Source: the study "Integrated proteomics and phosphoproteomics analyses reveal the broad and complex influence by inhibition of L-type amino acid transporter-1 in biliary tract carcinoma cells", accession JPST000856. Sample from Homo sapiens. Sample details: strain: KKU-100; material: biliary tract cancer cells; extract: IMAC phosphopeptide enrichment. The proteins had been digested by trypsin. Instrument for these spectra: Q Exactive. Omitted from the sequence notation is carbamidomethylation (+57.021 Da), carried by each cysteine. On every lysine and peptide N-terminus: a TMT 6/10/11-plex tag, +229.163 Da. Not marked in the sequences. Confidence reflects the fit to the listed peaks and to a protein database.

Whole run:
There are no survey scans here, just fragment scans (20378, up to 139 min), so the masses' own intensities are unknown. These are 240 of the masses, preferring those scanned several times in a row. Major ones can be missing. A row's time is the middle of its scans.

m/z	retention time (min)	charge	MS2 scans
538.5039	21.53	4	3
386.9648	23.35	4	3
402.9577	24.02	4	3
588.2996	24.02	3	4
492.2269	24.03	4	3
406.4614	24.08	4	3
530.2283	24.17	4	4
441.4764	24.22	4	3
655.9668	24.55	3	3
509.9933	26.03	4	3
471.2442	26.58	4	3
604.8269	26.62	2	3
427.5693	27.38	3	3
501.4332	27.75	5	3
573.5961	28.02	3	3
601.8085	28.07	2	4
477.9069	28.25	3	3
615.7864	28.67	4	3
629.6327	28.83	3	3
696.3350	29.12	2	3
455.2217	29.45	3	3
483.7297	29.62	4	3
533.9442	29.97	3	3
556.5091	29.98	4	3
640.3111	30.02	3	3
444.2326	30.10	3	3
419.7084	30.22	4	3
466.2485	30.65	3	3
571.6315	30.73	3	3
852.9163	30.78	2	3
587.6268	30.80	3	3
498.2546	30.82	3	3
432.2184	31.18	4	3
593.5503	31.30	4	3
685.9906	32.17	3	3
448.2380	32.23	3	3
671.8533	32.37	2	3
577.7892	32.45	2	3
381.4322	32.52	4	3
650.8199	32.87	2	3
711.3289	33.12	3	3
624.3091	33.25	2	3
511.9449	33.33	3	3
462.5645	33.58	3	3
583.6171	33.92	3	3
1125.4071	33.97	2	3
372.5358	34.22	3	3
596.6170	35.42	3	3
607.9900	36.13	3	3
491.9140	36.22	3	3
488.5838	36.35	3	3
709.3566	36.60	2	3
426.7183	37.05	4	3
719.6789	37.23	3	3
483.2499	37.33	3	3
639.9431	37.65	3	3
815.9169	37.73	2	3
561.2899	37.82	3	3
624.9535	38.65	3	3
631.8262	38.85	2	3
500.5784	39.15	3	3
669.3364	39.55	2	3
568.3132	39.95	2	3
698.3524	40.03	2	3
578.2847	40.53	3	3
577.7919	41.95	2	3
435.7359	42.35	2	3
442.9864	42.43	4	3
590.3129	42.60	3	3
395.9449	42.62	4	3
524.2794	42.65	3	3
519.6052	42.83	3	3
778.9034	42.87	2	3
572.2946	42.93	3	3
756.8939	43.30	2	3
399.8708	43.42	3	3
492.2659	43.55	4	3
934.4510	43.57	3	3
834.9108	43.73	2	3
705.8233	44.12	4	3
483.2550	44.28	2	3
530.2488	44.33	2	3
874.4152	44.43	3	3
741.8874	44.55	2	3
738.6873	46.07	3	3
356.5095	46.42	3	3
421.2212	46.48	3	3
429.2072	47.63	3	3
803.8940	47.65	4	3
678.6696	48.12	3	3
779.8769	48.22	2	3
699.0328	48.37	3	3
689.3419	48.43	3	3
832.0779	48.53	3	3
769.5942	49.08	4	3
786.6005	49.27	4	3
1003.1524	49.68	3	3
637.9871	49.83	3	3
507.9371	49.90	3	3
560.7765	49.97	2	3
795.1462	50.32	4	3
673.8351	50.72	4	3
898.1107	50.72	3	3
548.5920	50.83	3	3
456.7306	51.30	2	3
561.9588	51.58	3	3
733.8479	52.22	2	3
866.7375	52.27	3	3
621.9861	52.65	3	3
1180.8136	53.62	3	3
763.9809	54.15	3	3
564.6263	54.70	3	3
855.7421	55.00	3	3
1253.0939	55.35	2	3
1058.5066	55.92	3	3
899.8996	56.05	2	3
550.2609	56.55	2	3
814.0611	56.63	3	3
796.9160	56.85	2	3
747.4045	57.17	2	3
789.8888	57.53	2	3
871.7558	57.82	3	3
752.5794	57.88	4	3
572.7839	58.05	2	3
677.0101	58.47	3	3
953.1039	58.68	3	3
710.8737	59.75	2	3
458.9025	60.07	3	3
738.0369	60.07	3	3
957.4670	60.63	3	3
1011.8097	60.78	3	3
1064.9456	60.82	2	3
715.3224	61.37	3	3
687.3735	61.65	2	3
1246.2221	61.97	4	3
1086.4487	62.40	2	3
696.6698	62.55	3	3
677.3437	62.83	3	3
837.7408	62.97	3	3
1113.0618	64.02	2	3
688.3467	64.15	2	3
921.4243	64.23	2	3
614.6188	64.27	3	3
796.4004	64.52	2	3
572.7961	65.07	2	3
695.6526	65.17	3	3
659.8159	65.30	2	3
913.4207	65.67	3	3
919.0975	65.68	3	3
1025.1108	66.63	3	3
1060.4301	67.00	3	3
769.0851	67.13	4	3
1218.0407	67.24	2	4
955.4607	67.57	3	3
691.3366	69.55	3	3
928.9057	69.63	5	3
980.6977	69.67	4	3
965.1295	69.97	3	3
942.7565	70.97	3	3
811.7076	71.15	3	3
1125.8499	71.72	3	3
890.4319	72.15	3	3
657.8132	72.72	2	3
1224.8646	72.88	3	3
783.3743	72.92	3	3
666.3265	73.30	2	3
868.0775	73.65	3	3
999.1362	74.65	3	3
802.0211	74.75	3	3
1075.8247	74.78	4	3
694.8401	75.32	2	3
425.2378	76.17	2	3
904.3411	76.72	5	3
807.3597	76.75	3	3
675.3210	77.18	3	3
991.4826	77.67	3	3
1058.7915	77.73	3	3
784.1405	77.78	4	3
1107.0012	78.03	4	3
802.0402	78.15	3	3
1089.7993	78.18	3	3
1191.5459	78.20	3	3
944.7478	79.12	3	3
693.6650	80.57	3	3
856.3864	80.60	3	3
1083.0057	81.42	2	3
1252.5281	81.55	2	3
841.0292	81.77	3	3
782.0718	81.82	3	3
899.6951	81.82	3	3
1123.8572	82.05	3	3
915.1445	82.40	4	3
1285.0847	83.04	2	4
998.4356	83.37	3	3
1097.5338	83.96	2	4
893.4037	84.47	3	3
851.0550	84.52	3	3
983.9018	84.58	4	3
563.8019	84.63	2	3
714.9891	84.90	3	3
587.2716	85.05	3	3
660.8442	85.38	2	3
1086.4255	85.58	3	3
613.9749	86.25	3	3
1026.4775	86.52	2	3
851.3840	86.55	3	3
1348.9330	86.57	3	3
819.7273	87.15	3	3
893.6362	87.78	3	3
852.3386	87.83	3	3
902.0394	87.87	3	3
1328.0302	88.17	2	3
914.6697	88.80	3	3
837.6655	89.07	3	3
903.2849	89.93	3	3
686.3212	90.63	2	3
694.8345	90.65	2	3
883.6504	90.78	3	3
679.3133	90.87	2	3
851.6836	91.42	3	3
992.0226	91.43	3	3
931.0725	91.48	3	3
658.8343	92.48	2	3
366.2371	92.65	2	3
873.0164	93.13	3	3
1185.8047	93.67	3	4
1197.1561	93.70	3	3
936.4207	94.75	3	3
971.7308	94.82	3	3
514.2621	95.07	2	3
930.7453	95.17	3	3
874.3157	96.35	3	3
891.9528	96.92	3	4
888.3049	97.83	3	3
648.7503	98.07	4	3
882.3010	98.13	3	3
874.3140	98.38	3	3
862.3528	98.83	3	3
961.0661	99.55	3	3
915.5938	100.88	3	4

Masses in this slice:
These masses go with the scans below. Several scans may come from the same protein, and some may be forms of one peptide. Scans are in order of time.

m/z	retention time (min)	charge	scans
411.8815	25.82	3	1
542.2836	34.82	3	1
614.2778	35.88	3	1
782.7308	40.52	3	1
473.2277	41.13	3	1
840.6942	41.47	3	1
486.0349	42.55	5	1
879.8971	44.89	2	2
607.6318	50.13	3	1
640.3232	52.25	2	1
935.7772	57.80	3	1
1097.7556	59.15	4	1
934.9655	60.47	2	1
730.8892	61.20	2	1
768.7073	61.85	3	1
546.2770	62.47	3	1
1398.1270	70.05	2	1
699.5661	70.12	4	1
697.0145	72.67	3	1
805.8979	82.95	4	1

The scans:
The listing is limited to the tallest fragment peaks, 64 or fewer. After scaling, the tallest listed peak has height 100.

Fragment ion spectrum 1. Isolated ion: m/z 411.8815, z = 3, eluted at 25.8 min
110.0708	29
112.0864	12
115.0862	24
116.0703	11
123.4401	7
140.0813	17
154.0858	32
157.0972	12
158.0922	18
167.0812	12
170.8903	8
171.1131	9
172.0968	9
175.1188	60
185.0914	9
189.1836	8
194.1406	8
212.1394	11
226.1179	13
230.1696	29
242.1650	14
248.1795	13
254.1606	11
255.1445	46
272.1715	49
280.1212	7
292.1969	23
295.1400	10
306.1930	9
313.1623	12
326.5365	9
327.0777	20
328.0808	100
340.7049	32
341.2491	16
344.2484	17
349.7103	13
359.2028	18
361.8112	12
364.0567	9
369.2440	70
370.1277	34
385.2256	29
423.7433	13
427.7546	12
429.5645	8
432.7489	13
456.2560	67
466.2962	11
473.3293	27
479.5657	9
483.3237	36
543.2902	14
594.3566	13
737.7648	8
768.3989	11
Annotation:
Imm-R-NH3 112.0864
y1-NH3 158.0922
y1 175.1188
whole tag 230.1696
b2++ 242.1650
y2-H2O 254.1606
y2-NH3 255.1445
y2 272.1715
b3++ 306.1930
b4-H3PO4++ 340.7049
y3 359.2028
b6-H3PO4++ 432.7489
y4 456.2560
b2-NH3 466.2962
b2 483.3237
b3-NH3 594.3566
Best hit: RPQS[Phospho]PSPR
Chance of being right: 0.98
Source protein: Protein SCAF11 (SCAF11, Q99590)

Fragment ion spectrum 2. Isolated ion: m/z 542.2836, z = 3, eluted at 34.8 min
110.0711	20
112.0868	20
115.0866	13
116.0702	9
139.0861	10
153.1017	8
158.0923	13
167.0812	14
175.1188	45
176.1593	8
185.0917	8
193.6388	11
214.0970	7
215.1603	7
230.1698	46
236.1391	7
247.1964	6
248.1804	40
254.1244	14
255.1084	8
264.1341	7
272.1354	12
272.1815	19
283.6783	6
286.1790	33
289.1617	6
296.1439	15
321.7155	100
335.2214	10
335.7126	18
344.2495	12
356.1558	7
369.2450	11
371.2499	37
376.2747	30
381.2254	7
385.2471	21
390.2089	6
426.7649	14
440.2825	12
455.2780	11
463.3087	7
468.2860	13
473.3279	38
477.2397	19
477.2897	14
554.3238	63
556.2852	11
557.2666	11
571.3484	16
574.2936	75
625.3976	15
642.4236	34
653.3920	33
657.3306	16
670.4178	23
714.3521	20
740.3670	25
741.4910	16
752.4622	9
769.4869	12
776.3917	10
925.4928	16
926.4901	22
Annotation:
Imm-R-NH3 112.0868
y1-NH3 158.0923
internal PS-H2O 167.0812
y1 175.1188
internal PS 185.0917
b1++ 193.6388
whole tag 230.1698
y2-NH3 272.1354
b3++ 286.1790
y2 289.1617
b4++ 335.7126
b5++ 385.2471
y3 390.2089
b6-H2O++ 426.7649
b2-NH3 440.2825
y4 477.2397
b7-H3PO4++ 477.2897
b3-NH3 554.3238
y5-H2O 556.2852
y5-NH3 557.2666
b3 571.3484
y5 574.2936
a4 642.4236
b4-NH3 653.3920
y6-H3PO4 657.3306
b4 670.4178
a5 741.4910
b5-NH3 752.4622
b5 769.4869
Best hit: RANVVTT[Phospho]PSTNR
Chance of being right: 0.75
Competing matches: RANVVT[Phospho]TPSTNR [0.20]
Source protein: Ankyrin repeat and KH domain-containing protein 1 (ANKHD1, Q8IWZ3)

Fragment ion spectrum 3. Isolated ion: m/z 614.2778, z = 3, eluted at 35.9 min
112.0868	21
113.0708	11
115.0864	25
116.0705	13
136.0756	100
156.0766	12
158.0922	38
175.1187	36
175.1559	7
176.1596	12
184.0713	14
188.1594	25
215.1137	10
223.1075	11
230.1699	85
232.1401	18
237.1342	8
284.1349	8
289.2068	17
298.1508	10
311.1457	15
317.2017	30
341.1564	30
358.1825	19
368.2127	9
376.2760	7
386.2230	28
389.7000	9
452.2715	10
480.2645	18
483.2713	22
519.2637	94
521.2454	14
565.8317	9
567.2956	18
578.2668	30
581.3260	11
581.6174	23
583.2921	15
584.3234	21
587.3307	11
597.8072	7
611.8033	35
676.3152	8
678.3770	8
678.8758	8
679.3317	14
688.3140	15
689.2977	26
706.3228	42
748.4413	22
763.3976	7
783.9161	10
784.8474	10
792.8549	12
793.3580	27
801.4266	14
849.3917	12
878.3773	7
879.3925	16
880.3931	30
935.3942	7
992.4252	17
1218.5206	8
Annotation: no ion series assigned
Best hit: not identified

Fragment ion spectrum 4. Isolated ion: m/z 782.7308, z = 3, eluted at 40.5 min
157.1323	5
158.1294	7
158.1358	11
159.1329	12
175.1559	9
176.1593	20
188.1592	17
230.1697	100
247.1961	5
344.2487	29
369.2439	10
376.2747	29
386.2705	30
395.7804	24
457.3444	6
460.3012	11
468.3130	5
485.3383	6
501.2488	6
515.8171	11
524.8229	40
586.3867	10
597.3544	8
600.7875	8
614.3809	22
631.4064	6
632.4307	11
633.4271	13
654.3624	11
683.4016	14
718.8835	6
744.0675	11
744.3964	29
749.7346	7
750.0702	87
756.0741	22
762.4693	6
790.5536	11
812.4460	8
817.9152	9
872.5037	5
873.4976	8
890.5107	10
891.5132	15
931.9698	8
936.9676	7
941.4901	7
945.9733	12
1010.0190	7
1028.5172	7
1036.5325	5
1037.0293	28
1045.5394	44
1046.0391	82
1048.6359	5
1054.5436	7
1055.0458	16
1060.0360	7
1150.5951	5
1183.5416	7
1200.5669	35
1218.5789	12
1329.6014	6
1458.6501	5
Annotation:
whole tag 230.1697
y1 376.2747
b1 386.2705
y3++ 395.7804
a2 457.3444
y4++ 460.3012
b2-NH3 468.3130
b2 485.3383
y5-H2O++ 515.8171
y5++ 524.8229
a3 586.3867
b3-NH3 597.3544
b9-H3PO4++ 600.7875
b3 614.3809
y8++ 654.3624
b4-H3PO4 683.4016
y9++ 718.8835
p-H3PO4+++ 750.0702
y3 790.5536
b5-H3PO4 812.4460
y11-H3PO4++ 817.9152
y13-H3PO4++ 931.9698
b13-H3PO4++ 936.9676
b6-H3PO4 941.4901
b7-H3PO4 1028.5172
y5 1048.6359
b9-H3PO4 1200.5669
b10-H3PO4 1329.6014
b11-H3PO4 1458.6501
Best hit: RVES[Phospho]EESGDEEGKK
Chance of being right: 0.98
Source protein: Protein phosphatase 1 regulatory subunit 7 (PPP1R7, Q15435)

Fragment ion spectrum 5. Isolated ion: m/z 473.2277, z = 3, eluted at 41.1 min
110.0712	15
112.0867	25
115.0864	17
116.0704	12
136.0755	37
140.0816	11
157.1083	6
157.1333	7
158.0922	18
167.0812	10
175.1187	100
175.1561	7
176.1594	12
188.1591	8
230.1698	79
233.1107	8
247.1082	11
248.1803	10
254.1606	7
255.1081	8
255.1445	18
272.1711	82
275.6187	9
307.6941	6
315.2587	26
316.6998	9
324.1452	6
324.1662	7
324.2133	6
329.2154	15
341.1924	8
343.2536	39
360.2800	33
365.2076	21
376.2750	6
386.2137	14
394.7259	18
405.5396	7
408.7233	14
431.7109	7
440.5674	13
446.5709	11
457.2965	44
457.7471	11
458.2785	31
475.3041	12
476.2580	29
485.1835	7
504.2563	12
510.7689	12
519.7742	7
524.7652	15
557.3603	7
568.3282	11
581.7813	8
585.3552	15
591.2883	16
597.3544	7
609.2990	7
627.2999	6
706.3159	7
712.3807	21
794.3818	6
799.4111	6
Annotation:
Imm-R-NH3 112.0867
Imm-Y 136.0755
y1-H2O 157.1083
y1-NH3 158.0922
y1 175.1187
whole tag 230.1698
y2-H2O 254.1606
y2-NH3 255.1445
y2 272.1711
b3++ 307.6941
a1 315.2587
y3-H3PO4 341.1924
b1 343.2536
b4++ 365.2076
b5++ 408.7233
y7-H3PO4++ 431.7109
p-H3PO4+++ 440.5674
b2 458.2785
y4-H3PO4 504.2563
b7-H3PO4++ 524.7652
y5-H3PO4 591.2883
b3-NH3 597.3544
y6-H3PO4 706.3159
b4-NH3 712.3807
b5-NH3 799.4111
Best hit: IDRDSYS[Phospho]PR
Chance of being right: 0.99
Source protein: Protein SCAF11 (SCAF11, Q99590)

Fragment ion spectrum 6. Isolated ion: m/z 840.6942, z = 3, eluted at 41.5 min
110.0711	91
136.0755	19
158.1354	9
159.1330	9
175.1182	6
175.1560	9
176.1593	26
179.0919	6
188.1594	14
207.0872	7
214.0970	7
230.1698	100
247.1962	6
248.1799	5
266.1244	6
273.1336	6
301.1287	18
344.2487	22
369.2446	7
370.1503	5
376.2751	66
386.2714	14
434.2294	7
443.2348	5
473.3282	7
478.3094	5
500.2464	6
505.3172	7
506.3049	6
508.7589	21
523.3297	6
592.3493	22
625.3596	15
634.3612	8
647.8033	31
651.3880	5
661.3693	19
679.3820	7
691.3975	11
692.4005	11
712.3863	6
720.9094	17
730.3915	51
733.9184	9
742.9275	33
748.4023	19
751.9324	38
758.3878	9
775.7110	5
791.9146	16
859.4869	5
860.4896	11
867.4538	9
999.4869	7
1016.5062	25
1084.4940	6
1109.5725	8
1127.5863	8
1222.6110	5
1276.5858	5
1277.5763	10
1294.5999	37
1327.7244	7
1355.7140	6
Annotation:
Imm-H 110.0711
Imm-Y 136.0755
whole tag 230.1698
internal HQ 266.1244
y1 376.2751
b1 386.2714
y6-H3PO4++ 443.2348
b6-NH3++ 500.2464
y2 505.3172
b2-NH3 506.3049
b6++ 508.7589
b2 523.3297
y3 592.3493
b3-NH3 634.3612
b8++ 647.8033
b3 651.3880
y4-H2O 661.3693
y4 679.3820
y5-H3PO4 748.4023
b6-NH3 999.4869
b6 1016.5062
b8-H2O 1276.5858
b8-NH3 1277.5763
b8 1294.5999
Best hit: RHQYSDYDY[Phospho]HS[Phospho]SSEK
Chance of being right: 0.65
Competing matches: RHQYSDYDY[Phospho]HSS[Phospho]SEK [0.35]
Source protein: Tight junction protein 2 (TJP2, Q9UDY2)

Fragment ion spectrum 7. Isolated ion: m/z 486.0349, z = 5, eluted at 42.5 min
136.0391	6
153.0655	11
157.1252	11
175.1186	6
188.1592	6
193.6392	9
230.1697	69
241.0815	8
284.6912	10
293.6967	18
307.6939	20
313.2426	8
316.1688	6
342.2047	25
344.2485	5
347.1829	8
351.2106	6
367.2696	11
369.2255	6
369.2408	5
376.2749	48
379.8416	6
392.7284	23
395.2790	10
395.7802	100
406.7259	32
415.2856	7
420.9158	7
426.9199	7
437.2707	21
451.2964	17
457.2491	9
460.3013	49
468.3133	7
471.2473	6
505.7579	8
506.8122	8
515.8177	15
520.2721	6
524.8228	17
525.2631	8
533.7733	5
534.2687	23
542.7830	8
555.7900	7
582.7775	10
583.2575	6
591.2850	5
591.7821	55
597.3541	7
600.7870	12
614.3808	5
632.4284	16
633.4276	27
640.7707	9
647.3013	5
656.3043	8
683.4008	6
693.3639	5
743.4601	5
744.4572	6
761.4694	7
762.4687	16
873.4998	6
Against scan 4, this peptide measures about 79.97 Da heavier. Shared peaks include scan 4's b3, y1, y3++, y4++ and y5++.
Annotation:
b1++ 193.6392
whole tag 230.1697
b3++ 307.6939
b4-H3PO4++ 342.2047
y2++ 367.2696
y1 376.2749
y3++ 395.7802
b5-H3PO4++ 406.7259
internal GK 415.2856
y4-H2O++ 451.2964
y4++ 460.3013
b2-NH3 468.3133
b6-H3PO4++ 471.2473
y5-H2O++ 515.8177
y5++ 524.8228
b8-H3PO4++ 583.2575
b3-NH3 597.3541
b3 614.3808
b9-H3PO4++ 640.7707
b4-H3PO4 683.4008
Best hit: RVES[Phospho]EES[Phospho]GDEEGKK
Chance of being right: 0.99
Source protein: Protein phosphatase 1 regulatory subunit 7 (PPP1R7, Q15435)

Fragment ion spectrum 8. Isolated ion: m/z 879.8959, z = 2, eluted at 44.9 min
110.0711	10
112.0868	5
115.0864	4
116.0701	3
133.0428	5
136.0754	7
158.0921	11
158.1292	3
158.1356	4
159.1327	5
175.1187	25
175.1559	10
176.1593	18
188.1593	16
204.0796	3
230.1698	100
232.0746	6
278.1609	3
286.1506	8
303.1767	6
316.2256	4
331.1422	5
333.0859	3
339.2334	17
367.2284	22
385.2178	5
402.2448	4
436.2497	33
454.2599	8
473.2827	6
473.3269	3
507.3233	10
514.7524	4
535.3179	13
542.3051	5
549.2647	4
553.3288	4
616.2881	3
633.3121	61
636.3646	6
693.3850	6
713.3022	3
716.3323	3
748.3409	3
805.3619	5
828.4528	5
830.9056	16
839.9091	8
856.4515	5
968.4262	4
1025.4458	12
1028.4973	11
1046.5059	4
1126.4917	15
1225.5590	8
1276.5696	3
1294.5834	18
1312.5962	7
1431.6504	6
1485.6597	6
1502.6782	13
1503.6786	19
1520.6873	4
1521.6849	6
Annotation:
Imm-H 110.0711
Imm-R-NH3 112.0868
Imm-C(cam) 133.0428
Imm-Y 136.0754
y1-NH3 158.0921
y1 175.1187
internal CA-CO 204.0796
whole tag 230.1698
internal CA 232.0746
y3-NH3 286.1506
y3 303.1767
internal CAV 331.1422
internal GDC 333.0859
a1 339.2334
b1 367.2284
y4-NH3 385.2178
y4 402.2448
b2-H3PO4 436.2497
y5 473.2827
b8-H3PO4++ 514.7524
b3-H3PO4 535.3179
y6-NH3 616.2881
y6 633.3121
b4-H3PO4 636.3646
b5-H3PO4 693.3850
b4-H2O 716.3323
y7 748.3409
y8 805.3619
p-H3PO4++ 830.9056
b6-H3PO4 856.4515
y9 968.4262
y10 1025.4458
b8-H3PO4 1028.4973
y12 1225.5590
y13-H3PO4 1294.5834
Best hit: HS[Phospho]VTGYGDCAVGAR
Chance of being right: 0.95
Source protein: LIM domain-containing protein ajuba (AJUBA, Q96IF1)

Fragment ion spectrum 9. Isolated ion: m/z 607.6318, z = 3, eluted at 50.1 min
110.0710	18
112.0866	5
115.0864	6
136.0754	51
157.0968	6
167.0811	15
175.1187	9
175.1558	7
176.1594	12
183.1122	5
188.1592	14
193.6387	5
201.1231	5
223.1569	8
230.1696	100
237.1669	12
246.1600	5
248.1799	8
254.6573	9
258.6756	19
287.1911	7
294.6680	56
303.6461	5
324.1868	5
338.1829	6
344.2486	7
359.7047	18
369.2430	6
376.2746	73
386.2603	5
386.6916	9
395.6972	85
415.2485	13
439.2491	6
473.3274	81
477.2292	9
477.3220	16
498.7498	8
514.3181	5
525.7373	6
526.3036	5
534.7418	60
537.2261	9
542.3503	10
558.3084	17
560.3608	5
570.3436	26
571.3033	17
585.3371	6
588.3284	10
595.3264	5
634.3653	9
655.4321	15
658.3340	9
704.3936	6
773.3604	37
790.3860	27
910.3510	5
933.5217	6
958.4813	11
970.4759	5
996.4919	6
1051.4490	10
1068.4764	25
Annotation:
Imm-R-NH3 112.0866
Imm-Y 136.0754
b1++ 193.6387
whole tag 230.1696
y2++ 237.1669
b3++ 294.6680
b4++ 338.1829
y1 376.2746
b5-H2O++ 386.6916
b5++ 395.6972
y2 473.3274
b6++ 477.2292
b7-H2O++ 525.7373
b7++ 534.7418
y3-H3PO4 542.3503
b3-NH3 571.3033
b3 588.3284
y4-H3PO4 655.4321
b4-NH3 658.3340
b5-NH3 773.3604
b5 790.3860
y6-H3PO4 933.5217
b7-NH3 1051.4490
b7 1068.4764
Best hit: RSDSDYDLS[Phospho]PK
Chance of being right: 0.99
Source protein: Isoform 5 of 3',5'-cyclic-AMP phosphodiesterase 4D (PDE4D, Q08499-6) (or a close relative)

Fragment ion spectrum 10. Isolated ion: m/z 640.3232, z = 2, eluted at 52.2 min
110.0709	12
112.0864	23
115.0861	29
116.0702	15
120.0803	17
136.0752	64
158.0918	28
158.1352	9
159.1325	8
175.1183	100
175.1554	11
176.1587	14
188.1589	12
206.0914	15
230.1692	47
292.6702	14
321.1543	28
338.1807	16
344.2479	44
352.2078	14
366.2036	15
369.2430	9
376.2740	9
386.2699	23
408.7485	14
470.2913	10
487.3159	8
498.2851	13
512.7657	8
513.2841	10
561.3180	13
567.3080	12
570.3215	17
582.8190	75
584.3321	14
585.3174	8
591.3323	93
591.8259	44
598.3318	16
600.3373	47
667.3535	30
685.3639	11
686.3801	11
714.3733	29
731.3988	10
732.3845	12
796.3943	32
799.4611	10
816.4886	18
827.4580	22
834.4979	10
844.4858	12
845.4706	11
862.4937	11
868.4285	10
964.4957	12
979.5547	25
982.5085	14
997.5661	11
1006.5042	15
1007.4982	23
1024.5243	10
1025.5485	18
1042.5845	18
Annotation:
Imm-R-NH3 112.0864
Imm-F 120.0803
Imm-Y 136.0752
y1-NH3 158.0918
y1 175.1183
whole tag 230.1692
y2-NH3 321.1543
y2 338.1807
b4-H3PO4++ 366.2036
b1 386.2699
a2 487.3159
b2-NH3 498.2851
b3-H3PO4 584.3321
p-H3PO4++ 591.3323
y4 598.3318
y5-H3PO4 667.3535
b4-H3PO4 731.3988
y6-H3PO4 796.3943
b5-H3PO4 844.4858
Best hit: RES[Phospho]FLYR
Chance of being right: 0.99
Source protein: Isoform 5 of 3',5'-cyclic-AMP phosphodiesterase 4D (PDE4D, Q08499-6) (or a close relative)

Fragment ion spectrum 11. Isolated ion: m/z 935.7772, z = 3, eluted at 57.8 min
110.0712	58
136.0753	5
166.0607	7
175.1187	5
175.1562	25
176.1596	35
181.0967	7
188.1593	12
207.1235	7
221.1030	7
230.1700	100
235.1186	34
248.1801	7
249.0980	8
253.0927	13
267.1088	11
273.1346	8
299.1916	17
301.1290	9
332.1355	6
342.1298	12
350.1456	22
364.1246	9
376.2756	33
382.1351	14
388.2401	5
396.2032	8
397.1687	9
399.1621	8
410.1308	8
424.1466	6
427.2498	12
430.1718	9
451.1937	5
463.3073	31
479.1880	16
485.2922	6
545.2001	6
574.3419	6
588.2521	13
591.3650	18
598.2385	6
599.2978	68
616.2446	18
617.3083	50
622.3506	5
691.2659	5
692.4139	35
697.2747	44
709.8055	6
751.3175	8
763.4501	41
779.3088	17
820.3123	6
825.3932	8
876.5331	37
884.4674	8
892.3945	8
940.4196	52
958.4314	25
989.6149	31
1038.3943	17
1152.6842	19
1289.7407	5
Annotation:
Imm-H 110.0712
Imm-Y 136.0753
internal PH-CO 207.1235
whole tag 230.1700
internal PH 235.1186
internal EH-H2O 249.0980
internal HD 253.0927
internal EH 267.1088
internal HY-CO 273.1346
internal HY 301.1290
internal DPE 342.1298
internal DPH 350.1456
internal HDE-H2O 364.1246
y1 376.2756
internal HDE 382.1351
b1 397.1687
b2-H3PO4 427.2498
internal EHY 430.1718
y2 463.3073
internal EDPH 479.1880
internal DEHY 545.2001
y3-NH3 574.3419
y3 591.3650
b4-H3PO4 599.2978
internal PHDEH 616.2446
internal PEDPHD 691.2659
y4 692.4139
b4 697.2747
b11-H3PO4++ 709.8055
y5 763.4501
internal PHDEHY 779.3088
b6-H3PO4 825.3932
y6 876.5331
y13++ 884.4674
b7-H3PO4 940.4196
y7 989.6149
b7 1038.3943
y8 1152.6842
y9 1289.7407
Best hit: S[Phospho]QGDPEDPHDEHYLLATQSK
Chance of being right: 0.99
Source protein: Actin-related protein 8 (ACTR8, Q9H981)

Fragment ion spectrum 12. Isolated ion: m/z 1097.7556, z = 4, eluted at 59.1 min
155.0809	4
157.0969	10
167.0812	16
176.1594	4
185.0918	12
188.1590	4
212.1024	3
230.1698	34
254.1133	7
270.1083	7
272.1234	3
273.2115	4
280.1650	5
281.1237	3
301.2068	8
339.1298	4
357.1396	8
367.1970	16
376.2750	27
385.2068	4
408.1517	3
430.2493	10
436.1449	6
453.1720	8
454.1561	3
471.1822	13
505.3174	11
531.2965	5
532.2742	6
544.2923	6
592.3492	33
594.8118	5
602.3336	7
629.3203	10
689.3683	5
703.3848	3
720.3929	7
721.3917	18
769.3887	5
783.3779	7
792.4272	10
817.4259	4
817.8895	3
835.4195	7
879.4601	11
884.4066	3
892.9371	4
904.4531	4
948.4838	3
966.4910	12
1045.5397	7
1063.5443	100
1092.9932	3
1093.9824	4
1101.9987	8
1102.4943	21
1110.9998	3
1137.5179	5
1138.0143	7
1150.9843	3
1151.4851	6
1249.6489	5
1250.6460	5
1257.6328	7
Annotation:
internal PG 155.0809
internal PS-CO 157.0969
internal PS-H2O 167.0812
internal PS 185.0918
internal NP 212.1024
whole tag 230.1698
internal PSS-H2O 254.1133
internal PSS 272.1234
a1 273.2115
b1 301.2068
y1 376.2750
internal PSLS 385.2068
b2 430.2493
y2 505.3174
b3 531.2965
y8++ 532.2742
y3 592.3492
b9++ 594.8118
b4 602.3336
b10-H3PO4++ 629.3203
b5 689.3683
y4-H2O 703.3848
y4 721.3917
b12++ 783.3779
y5 792.4272
b6 817.4259
b13-H2O++ 817.8895
b14-H3PO4++ 835.4195
y6 879.4601
b14++ 884.4066
b7 904.4531
y7-H2O 948.4838
y7 966.4910
y8-H2O 1045.5397
y8 1063.5443
p-H2O++++ 1092.9932
b19-H3PO4++ 1101.9987
b19-H3PO4++ M+1 1102.4943
b20-H3PO4++ 1137.5179
b20-H3PO4++ M+1 1138.0143
b19++ 1150.9843
b19++ M+1 1151.4851
y10 1249.6489
y10 M+1 1250.6460
b10-H3PO4 1257.6328
Best hit: AETASQSQRS[Phospho]PISDNSGCDAPGNSNPSLSVPSSAESEK at M+1
Chance of being right: 0.98
Source protein: Protein SCAF11 (SCAF11, Q99590)

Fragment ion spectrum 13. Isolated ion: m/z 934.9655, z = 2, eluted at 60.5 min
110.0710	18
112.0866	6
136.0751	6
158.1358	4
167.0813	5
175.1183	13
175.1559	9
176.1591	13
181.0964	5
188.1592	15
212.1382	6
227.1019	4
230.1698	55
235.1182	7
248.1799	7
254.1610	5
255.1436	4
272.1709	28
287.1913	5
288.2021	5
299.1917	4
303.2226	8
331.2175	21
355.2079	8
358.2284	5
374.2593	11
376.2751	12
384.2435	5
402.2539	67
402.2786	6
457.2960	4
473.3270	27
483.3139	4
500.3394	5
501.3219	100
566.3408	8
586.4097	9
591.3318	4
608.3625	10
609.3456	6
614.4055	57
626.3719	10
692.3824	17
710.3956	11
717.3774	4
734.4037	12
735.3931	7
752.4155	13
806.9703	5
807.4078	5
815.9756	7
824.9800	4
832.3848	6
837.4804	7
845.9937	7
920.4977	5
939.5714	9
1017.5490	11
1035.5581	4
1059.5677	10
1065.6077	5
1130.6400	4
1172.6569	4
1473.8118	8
Annotation:
Imm-R-NH3 112.0866
y1 175.1183
whole tag 230.1698
y2-H2O 254.1610
y2-NH3 255.1436
y2 272.1709
a1 303.2226
b1 331.2175
y3-H3PO4 355.2079
a2 374.2593
b2-H2O 384.2435
b2 402.2539
a3 473.3270
b3-H2O 483.3139
b3 501.3219
a4 586.4097
y5-H3PO4 608.3625
b4 614.4055
y7-H3PO4 832.3848
b7 939.5714
b9-H3PO4 1065.6077
Best hit: TAVIPIN[Deamidated]GS[Phospho]PRT[Phospho]PR
Chance of being right: 0.90
Source protein: Retinoblastoma-associated protein (RB1, P06400)

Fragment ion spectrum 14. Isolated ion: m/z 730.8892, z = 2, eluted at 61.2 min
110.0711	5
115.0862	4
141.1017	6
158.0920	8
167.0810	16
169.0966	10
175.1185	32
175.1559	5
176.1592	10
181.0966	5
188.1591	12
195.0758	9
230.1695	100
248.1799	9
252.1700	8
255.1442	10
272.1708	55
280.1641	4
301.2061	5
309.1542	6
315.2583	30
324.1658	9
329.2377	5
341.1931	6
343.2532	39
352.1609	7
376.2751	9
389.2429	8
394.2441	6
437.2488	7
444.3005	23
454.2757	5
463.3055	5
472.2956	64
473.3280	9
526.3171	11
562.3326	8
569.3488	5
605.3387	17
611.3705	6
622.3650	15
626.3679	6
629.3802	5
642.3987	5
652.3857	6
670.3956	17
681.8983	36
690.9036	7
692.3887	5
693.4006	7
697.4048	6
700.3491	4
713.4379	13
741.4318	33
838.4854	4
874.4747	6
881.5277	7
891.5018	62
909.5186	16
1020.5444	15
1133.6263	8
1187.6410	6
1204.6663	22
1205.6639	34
Annotation:
internal AP-CO 141.1017
y1-NH3 158.0920
internal AP 169.0966
y1 175.1185
whole tag 230.1695
y2-NH3 255.1442
y2 272.1708
a1 315.2583
y3-H3PO4 341.1931
b1 343.2532
y6-NH3++ 352.1609
a2 444.3005
y4-H3PO4 454.2757
b2 472.2956
b3 569.3488
y6-H3PO4 622.3650
a4 642.3987
b4-H2O 652.3857
b4 670.3956
p-H3PO4++ 681.8983
y7-H3PO4 693.4006
a5 713.4379
b5 741.4318
b6 838.4854
a7 881.5277
b7 909.5186
y10-H3PO4 1020.5444
Best hit: LEPTAPALS[Phospho]PR
Chance of being right: 0.99
Source protein: LIM domain-containing protein ajuba (AJUBA, Q96IF1)

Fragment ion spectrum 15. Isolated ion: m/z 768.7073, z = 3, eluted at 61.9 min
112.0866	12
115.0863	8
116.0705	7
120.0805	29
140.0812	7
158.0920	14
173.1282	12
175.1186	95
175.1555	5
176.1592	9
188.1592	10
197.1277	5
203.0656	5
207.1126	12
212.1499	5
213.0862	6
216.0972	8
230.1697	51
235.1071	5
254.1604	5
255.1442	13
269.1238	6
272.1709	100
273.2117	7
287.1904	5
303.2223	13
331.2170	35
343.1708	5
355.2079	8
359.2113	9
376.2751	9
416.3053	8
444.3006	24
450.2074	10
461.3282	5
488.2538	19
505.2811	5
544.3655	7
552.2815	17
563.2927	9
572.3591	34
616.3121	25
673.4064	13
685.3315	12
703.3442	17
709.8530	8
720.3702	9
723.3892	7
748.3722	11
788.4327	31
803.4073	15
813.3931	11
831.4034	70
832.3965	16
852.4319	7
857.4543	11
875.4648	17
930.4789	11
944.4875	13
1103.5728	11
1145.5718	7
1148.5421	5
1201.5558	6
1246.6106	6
Annotation:
Imm-R-NH3 112.0866
Imm-F 120.0805
y1-NH3 158.0920
y1 175.1186
internal DS 203.0656
internal SF-CO 207.1126
whole tag 230.1697
internal SF 235.1071
y2-H2O 254.1604
y2-NH3 255.1442
y2 272.1709
a1 303.2223
b1 331.2170
y3-H3PO4 355.2079
a2 416.3053
b2 444.3006
a3 544.3655
y9-H3PO4++ 552.2815
b3 572.3591
b4 673.4064
y12-H3PO4++ 709.8530
b5 788.4327
b6-H2O 857.4543
b6 875.4648
b8 1103.5728
Best hit: TLQTDSIDSFETQRT[Phospho]PR
Chance of being right: 0.95
Source protein: Retinoblastoma-associated protein (RB1, P06400)

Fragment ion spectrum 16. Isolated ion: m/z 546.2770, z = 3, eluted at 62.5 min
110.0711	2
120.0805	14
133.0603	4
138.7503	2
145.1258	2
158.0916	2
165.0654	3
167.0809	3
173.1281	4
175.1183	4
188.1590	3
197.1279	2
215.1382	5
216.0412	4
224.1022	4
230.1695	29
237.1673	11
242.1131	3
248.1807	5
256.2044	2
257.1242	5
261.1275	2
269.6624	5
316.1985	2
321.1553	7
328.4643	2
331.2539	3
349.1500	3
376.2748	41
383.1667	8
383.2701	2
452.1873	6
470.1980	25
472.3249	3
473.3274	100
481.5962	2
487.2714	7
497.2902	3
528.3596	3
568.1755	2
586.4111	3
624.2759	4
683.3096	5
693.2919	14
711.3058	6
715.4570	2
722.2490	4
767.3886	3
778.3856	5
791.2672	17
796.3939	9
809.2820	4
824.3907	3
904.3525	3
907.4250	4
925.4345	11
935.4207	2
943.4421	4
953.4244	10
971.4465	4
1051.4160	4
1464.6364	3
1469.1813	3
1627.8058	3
Annotation:
whole tag 230.1695
y2++ 237.1673
y1 376.2748
y2 473.3274
y3 586.4111
b6 1051.4160
Best hit: M[Oxidation]LLS[Phospho]S[Phospho]NIPK
Chance of being right: 0.90
Source protein: Isoform 5 of 3',5'-cyclic-AMP phosphodiesterase 4D (PDE4D, Q08499-6) (or a close relative)

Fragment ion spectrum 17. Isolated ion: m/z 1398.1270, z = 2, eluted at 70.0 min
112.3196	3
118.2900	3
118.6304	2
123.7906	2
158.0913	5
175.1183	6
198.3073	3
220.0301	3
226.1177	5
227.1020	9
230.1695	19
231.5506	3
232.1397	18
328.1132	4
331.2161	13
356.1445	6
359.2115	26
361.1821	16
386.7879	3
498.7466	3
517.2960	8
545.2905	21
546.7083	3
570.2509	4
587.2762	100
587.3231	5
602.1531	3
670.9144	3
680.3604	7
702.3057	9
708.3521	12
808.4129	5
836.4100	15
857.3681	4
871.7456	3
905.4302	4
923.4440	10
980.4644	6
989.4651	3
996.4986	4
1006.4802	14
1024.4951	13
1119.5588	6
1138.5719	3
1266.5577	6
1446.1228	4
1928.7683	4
Annotation:
y1-NH3 158.0913
y1 175.1183
internal PQ 226.1177
internal PE 227.1020
whole tag 230.1695
y2 232.1397
internal PDD 328.1132
a1 331.2161
internal PEE 356.1445
b1 359.2115
y3 361.1821
a2 517.2960
b2 545.2905
y5-NH3 570.2509
y5 587.2762
a3 680.3604
y6 702.3057
b3 708.3521
a4 808.4129
b4 836.4100
b5-H2O 905.4302
b5 923.4440
a6 996.4986
b6-H2O 1006.4802
b6 1024.4951
b7-H2O 1119.5588
y12 1266.5577
Best hit: EWYQSTIPQS[Phospho]PSPAPDDPEEGR
Chance of being right: 0.95
Source protein: Isoform 5 of 3',5'-cyclic-AMP phosphodiesterase 4D (PDE4D, Q08499-6) (or a close relative)

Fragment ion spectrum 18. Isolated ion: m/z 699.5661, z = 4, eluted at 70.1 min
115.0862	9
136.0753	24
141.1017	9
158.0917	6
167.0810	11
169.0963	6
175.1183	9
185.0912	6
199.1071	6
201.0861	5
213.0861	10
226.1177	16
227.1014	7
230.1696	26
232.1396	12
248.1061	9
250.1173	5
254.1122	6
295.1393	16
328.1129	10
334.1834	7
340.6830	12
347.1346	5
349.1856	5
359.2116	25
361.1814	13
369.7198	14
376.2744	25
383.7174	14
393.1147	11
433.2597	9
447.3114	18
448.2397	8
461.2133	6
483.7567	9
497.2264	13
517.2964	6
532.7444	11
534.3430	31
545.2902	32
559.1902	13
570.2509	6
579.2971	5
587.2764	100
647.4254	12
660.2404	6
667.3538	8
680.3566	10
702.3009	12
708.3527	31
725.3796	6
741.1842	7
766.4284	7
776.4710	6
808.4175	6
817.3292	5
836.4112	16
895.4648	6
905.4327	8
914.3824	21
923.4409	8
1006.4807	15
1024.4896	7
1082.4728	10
The same neutral mass as scan 17, at another charge and at about the same time. The peaks in common include that scan's b4, b5, b6, y1, y2, y3, y5 and y6.
Annotation:
Imm-Y 136.0753
internal PA-CO 141.1017
y1-NH3 158.0917
internal PS-H2O 167.0810
internal PA 169.0963
y1 175.1183
internal PS 185.0912
internal PE-CO 199.1071
internal PD 213.0861
internal PQ 226.1177
internal PE 227.1014
whole tag 230.1696
y2 232.1396
internal PDD 328.1129
b1 359.2116
y3 361.1814
internal PQS[Phospho] 393.1147
a2 517.2964
b2 545.2902
y5-NH3 570.2509
y5 587.2764
a3 680.3566
y6 702.3009
b3 708.3527
a4 808.4175
y7 817.3292
b4 836.4112
b5-H2O 905.4327
y8 914.3824
b5 923.4409
b6-H2O 1006.4807
b6 1024.4896
y10 1082.4728
Best hit: EWYQSTIPQS[Phospho]PSPAPDDPEEGR
Chance of being right: 0.55
Competing matches: EWYQSTIPQSPS[Phospho]PAPDDPEEGR [0.45]
Source protein: Isoform 5 of 3',5'-cyclic-AMP phosphodiesterase 4D (PDE4D, Q08499-6) (or a close relative)

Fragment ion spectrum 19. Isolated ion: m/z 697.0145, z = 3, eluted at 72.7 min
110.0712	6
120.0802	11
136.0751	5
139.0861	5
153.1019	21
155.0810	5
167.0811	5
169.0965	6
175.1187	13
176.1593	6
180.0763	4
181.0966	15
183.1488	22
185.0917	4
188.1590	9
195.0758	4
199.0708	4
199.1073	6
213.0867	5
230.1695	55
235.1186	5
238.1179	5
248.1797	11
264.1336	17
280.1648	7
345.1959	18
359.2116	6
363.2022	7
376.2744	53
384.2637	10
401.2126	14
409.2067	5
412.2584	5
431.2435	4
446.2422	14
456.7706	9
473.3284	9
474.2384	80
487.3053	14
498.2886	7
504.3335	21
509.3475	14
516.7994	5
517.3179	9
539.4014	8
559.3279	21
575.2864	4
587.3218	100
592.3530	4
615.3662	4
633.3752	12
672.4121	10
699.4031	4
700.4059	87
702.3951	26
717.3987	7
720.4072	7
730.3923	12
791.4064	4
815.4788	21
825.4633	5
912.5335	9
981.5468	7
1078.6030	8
Annotation:
internal PT-H2O 181.0966
internal PT 199.1073
whole tag 230.1695
b1 345.1959
y1 376.2744
a2 446.2422
y6-H3PO4++ 456.7706
b2 474.2384
y2-NH3 487.3053
y2 504.3335
a3 559.3279
b3 587.3218
y3-H2O 615.3662
y3 633.3752
a4 672.4121
b4 700.4059
y4-H3PO4 702.3951
y5-H3PO4 815.4788
y6-H3PO4 912.5335
b7-H3PO4 981.5468
b8-H3PO4 1078.6030
Best hit: DEILPTT[Phospho]PIS[Phospho]EQK
Chance of being right: 0.75
Competing matches: DEILPT[Phospho]TPIS[Phospho]EQK [0.25]
Source protein: Small ribosomal subunit protein uS3 (RPS3, P23396)

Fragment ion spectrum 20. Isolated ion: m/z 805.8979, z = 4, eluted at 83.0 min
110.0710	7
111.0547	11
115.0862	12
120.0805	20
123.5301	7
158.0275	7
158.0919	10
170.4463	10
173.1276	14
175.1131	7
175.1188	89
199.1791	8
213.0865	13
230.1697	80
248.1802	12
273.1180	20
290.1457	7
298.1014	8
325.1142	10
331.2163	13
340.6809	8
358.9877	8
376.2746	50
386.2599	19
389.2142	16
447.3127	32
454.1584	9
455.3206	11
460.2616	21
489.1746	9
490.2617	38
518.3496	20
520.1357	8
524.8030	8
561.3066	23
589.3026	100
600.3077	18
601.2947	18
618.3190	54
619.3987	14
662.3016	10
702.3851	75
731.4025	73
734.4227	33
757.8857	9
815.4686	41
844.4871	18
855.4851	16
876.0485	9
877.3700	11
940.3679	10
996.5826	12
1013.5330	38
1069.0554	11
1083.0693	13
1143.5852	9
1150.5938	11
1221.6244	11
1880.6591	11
Annotation:
y1-NH3 158.0919
y1 175.1188
whole tag 230.1697
y2-NH3 273.1180
y2 290.1457
b1 331.2163
y3 389.2142
internal PK 455.3206
b2 460.2616
y4 490.2617
a3 561.3066
b3 589.3026
y5-H2O 600.3077
y5-NH3 601.2947
y5 618.3190
b4 702.3851
y6 731.4025
b9-H3PO4++ 734.4227
b5 815.4686
y7 844.4871
b11-H3PO4++ 855.4851
b7-H3PO4 1013.5330
Best hit: TEELIES[Phospho]PKLES[Phospho]SEGEIIQTVDR
Chance of being right: 0.50
Competing matches: TEELIES[Phospho]PKLESS[Phospho]EGEIIQTVDR [0.45]
Source protein: Protein SCAF11 (SCAF11, Q99590)

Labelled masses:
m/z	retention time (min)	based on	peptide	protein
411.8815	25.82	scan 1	RPQS[Phospho]PSPR	SCAF11
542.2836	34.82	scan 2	RANVVTT[Phospho]PSTNR (site uncertain)	ANKHD1
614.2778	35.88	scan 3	no label	-
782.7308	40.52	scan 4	RVES[Phospho]EESGDEEGKK	PPP1R7
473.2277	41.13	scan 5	IDRDSYS[Phospho]PR	SCAF11
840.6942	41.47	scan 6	RHQYSDYDY[Phospho]HS[Phospho]SSEK (site uncertain)	TJP2
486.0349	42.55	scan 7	RVES[Phospho]EES[Phospho]GDEEGKK	PPP1R7
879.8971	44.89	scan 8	HS[Phospho]VTGYGDCAVGAR	AJUBA
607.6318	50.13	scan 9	RSDSDYDLS[Phospho]PK	PDE4D (or a close relative)
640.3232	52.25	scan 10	RES[Phospho]FLYR	PDE4D (or a close relative)
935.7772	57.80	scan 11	S[Phospho]QGDPEDPHDEHYLLATQSK	ACTR8
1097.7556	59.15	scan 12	AETASQSQRS[Phospho]PISDNSGCDAPGNSNPSLSVPSSAESEK at M+1	SCAF11
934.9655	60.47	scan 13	TAVIPIN[Deamidated]GS[Phospho]PRT[Phospho]PR	RB1
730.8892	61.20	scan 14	LEPTAPALS[Phospho]PR	AJUBA
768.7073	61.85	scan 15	TLQTDSIDSFETQRT[Phospho]PR	RB1
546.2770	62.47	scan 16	M[Oxidation]LLS[Phospho]S[Phospho]NIPK	PDE4D (or a close relative)
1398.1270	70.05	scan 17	EWYQSTIPQS[Phospho]PSPAPDDPEEGR	PDE4D (or a close relative)
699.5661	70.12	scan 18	EWYQSTIPQS[Phospho]PSPAPDDPEEGR (site uncertain)	PDE4D (or a close relative)
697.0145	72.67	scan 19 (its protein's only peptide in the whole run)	DEILPTT[Phospho]PIS[Phospho]EQK (site uncertain)	RPS3 (rests on one peptide)
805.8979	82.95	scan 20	TEELIES[Phospho]PKLES[Phospho]SEGEIIQTVDR (site uncertain)	SCAF11

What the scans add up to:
- Scans 1, 5, 12 and 20: 4 peptides of Protein SCAF11 (SCAF11, Q99590). These scans cover residues 329-366, 602-624, 813-820 and 957-965 of its 1463 residues.
- Scans 8 and 14: 2 peptides of LIM domain-containing protein ajuba (AJUBA, Q96IF1). These scans cover residues 111-121 and 262-275 of its 538 residues.
- Scans 9, 10, 16, 17 and 18: 4 peptides of Isoform 5 of 3',5'-cyclic-AMP phosphodiesterase 4D (PDE4D, Q08499-6). These scans cover residues 70-78, 124-140 and 642-663 of its 745 residues. Each could also come from a close relative.
- Scans 13 and 15: 2 peptides of Retinoblastoma-associated protein (RB1, P06400). These scans cover residues 241-254 and 342-358 of its 928 residues.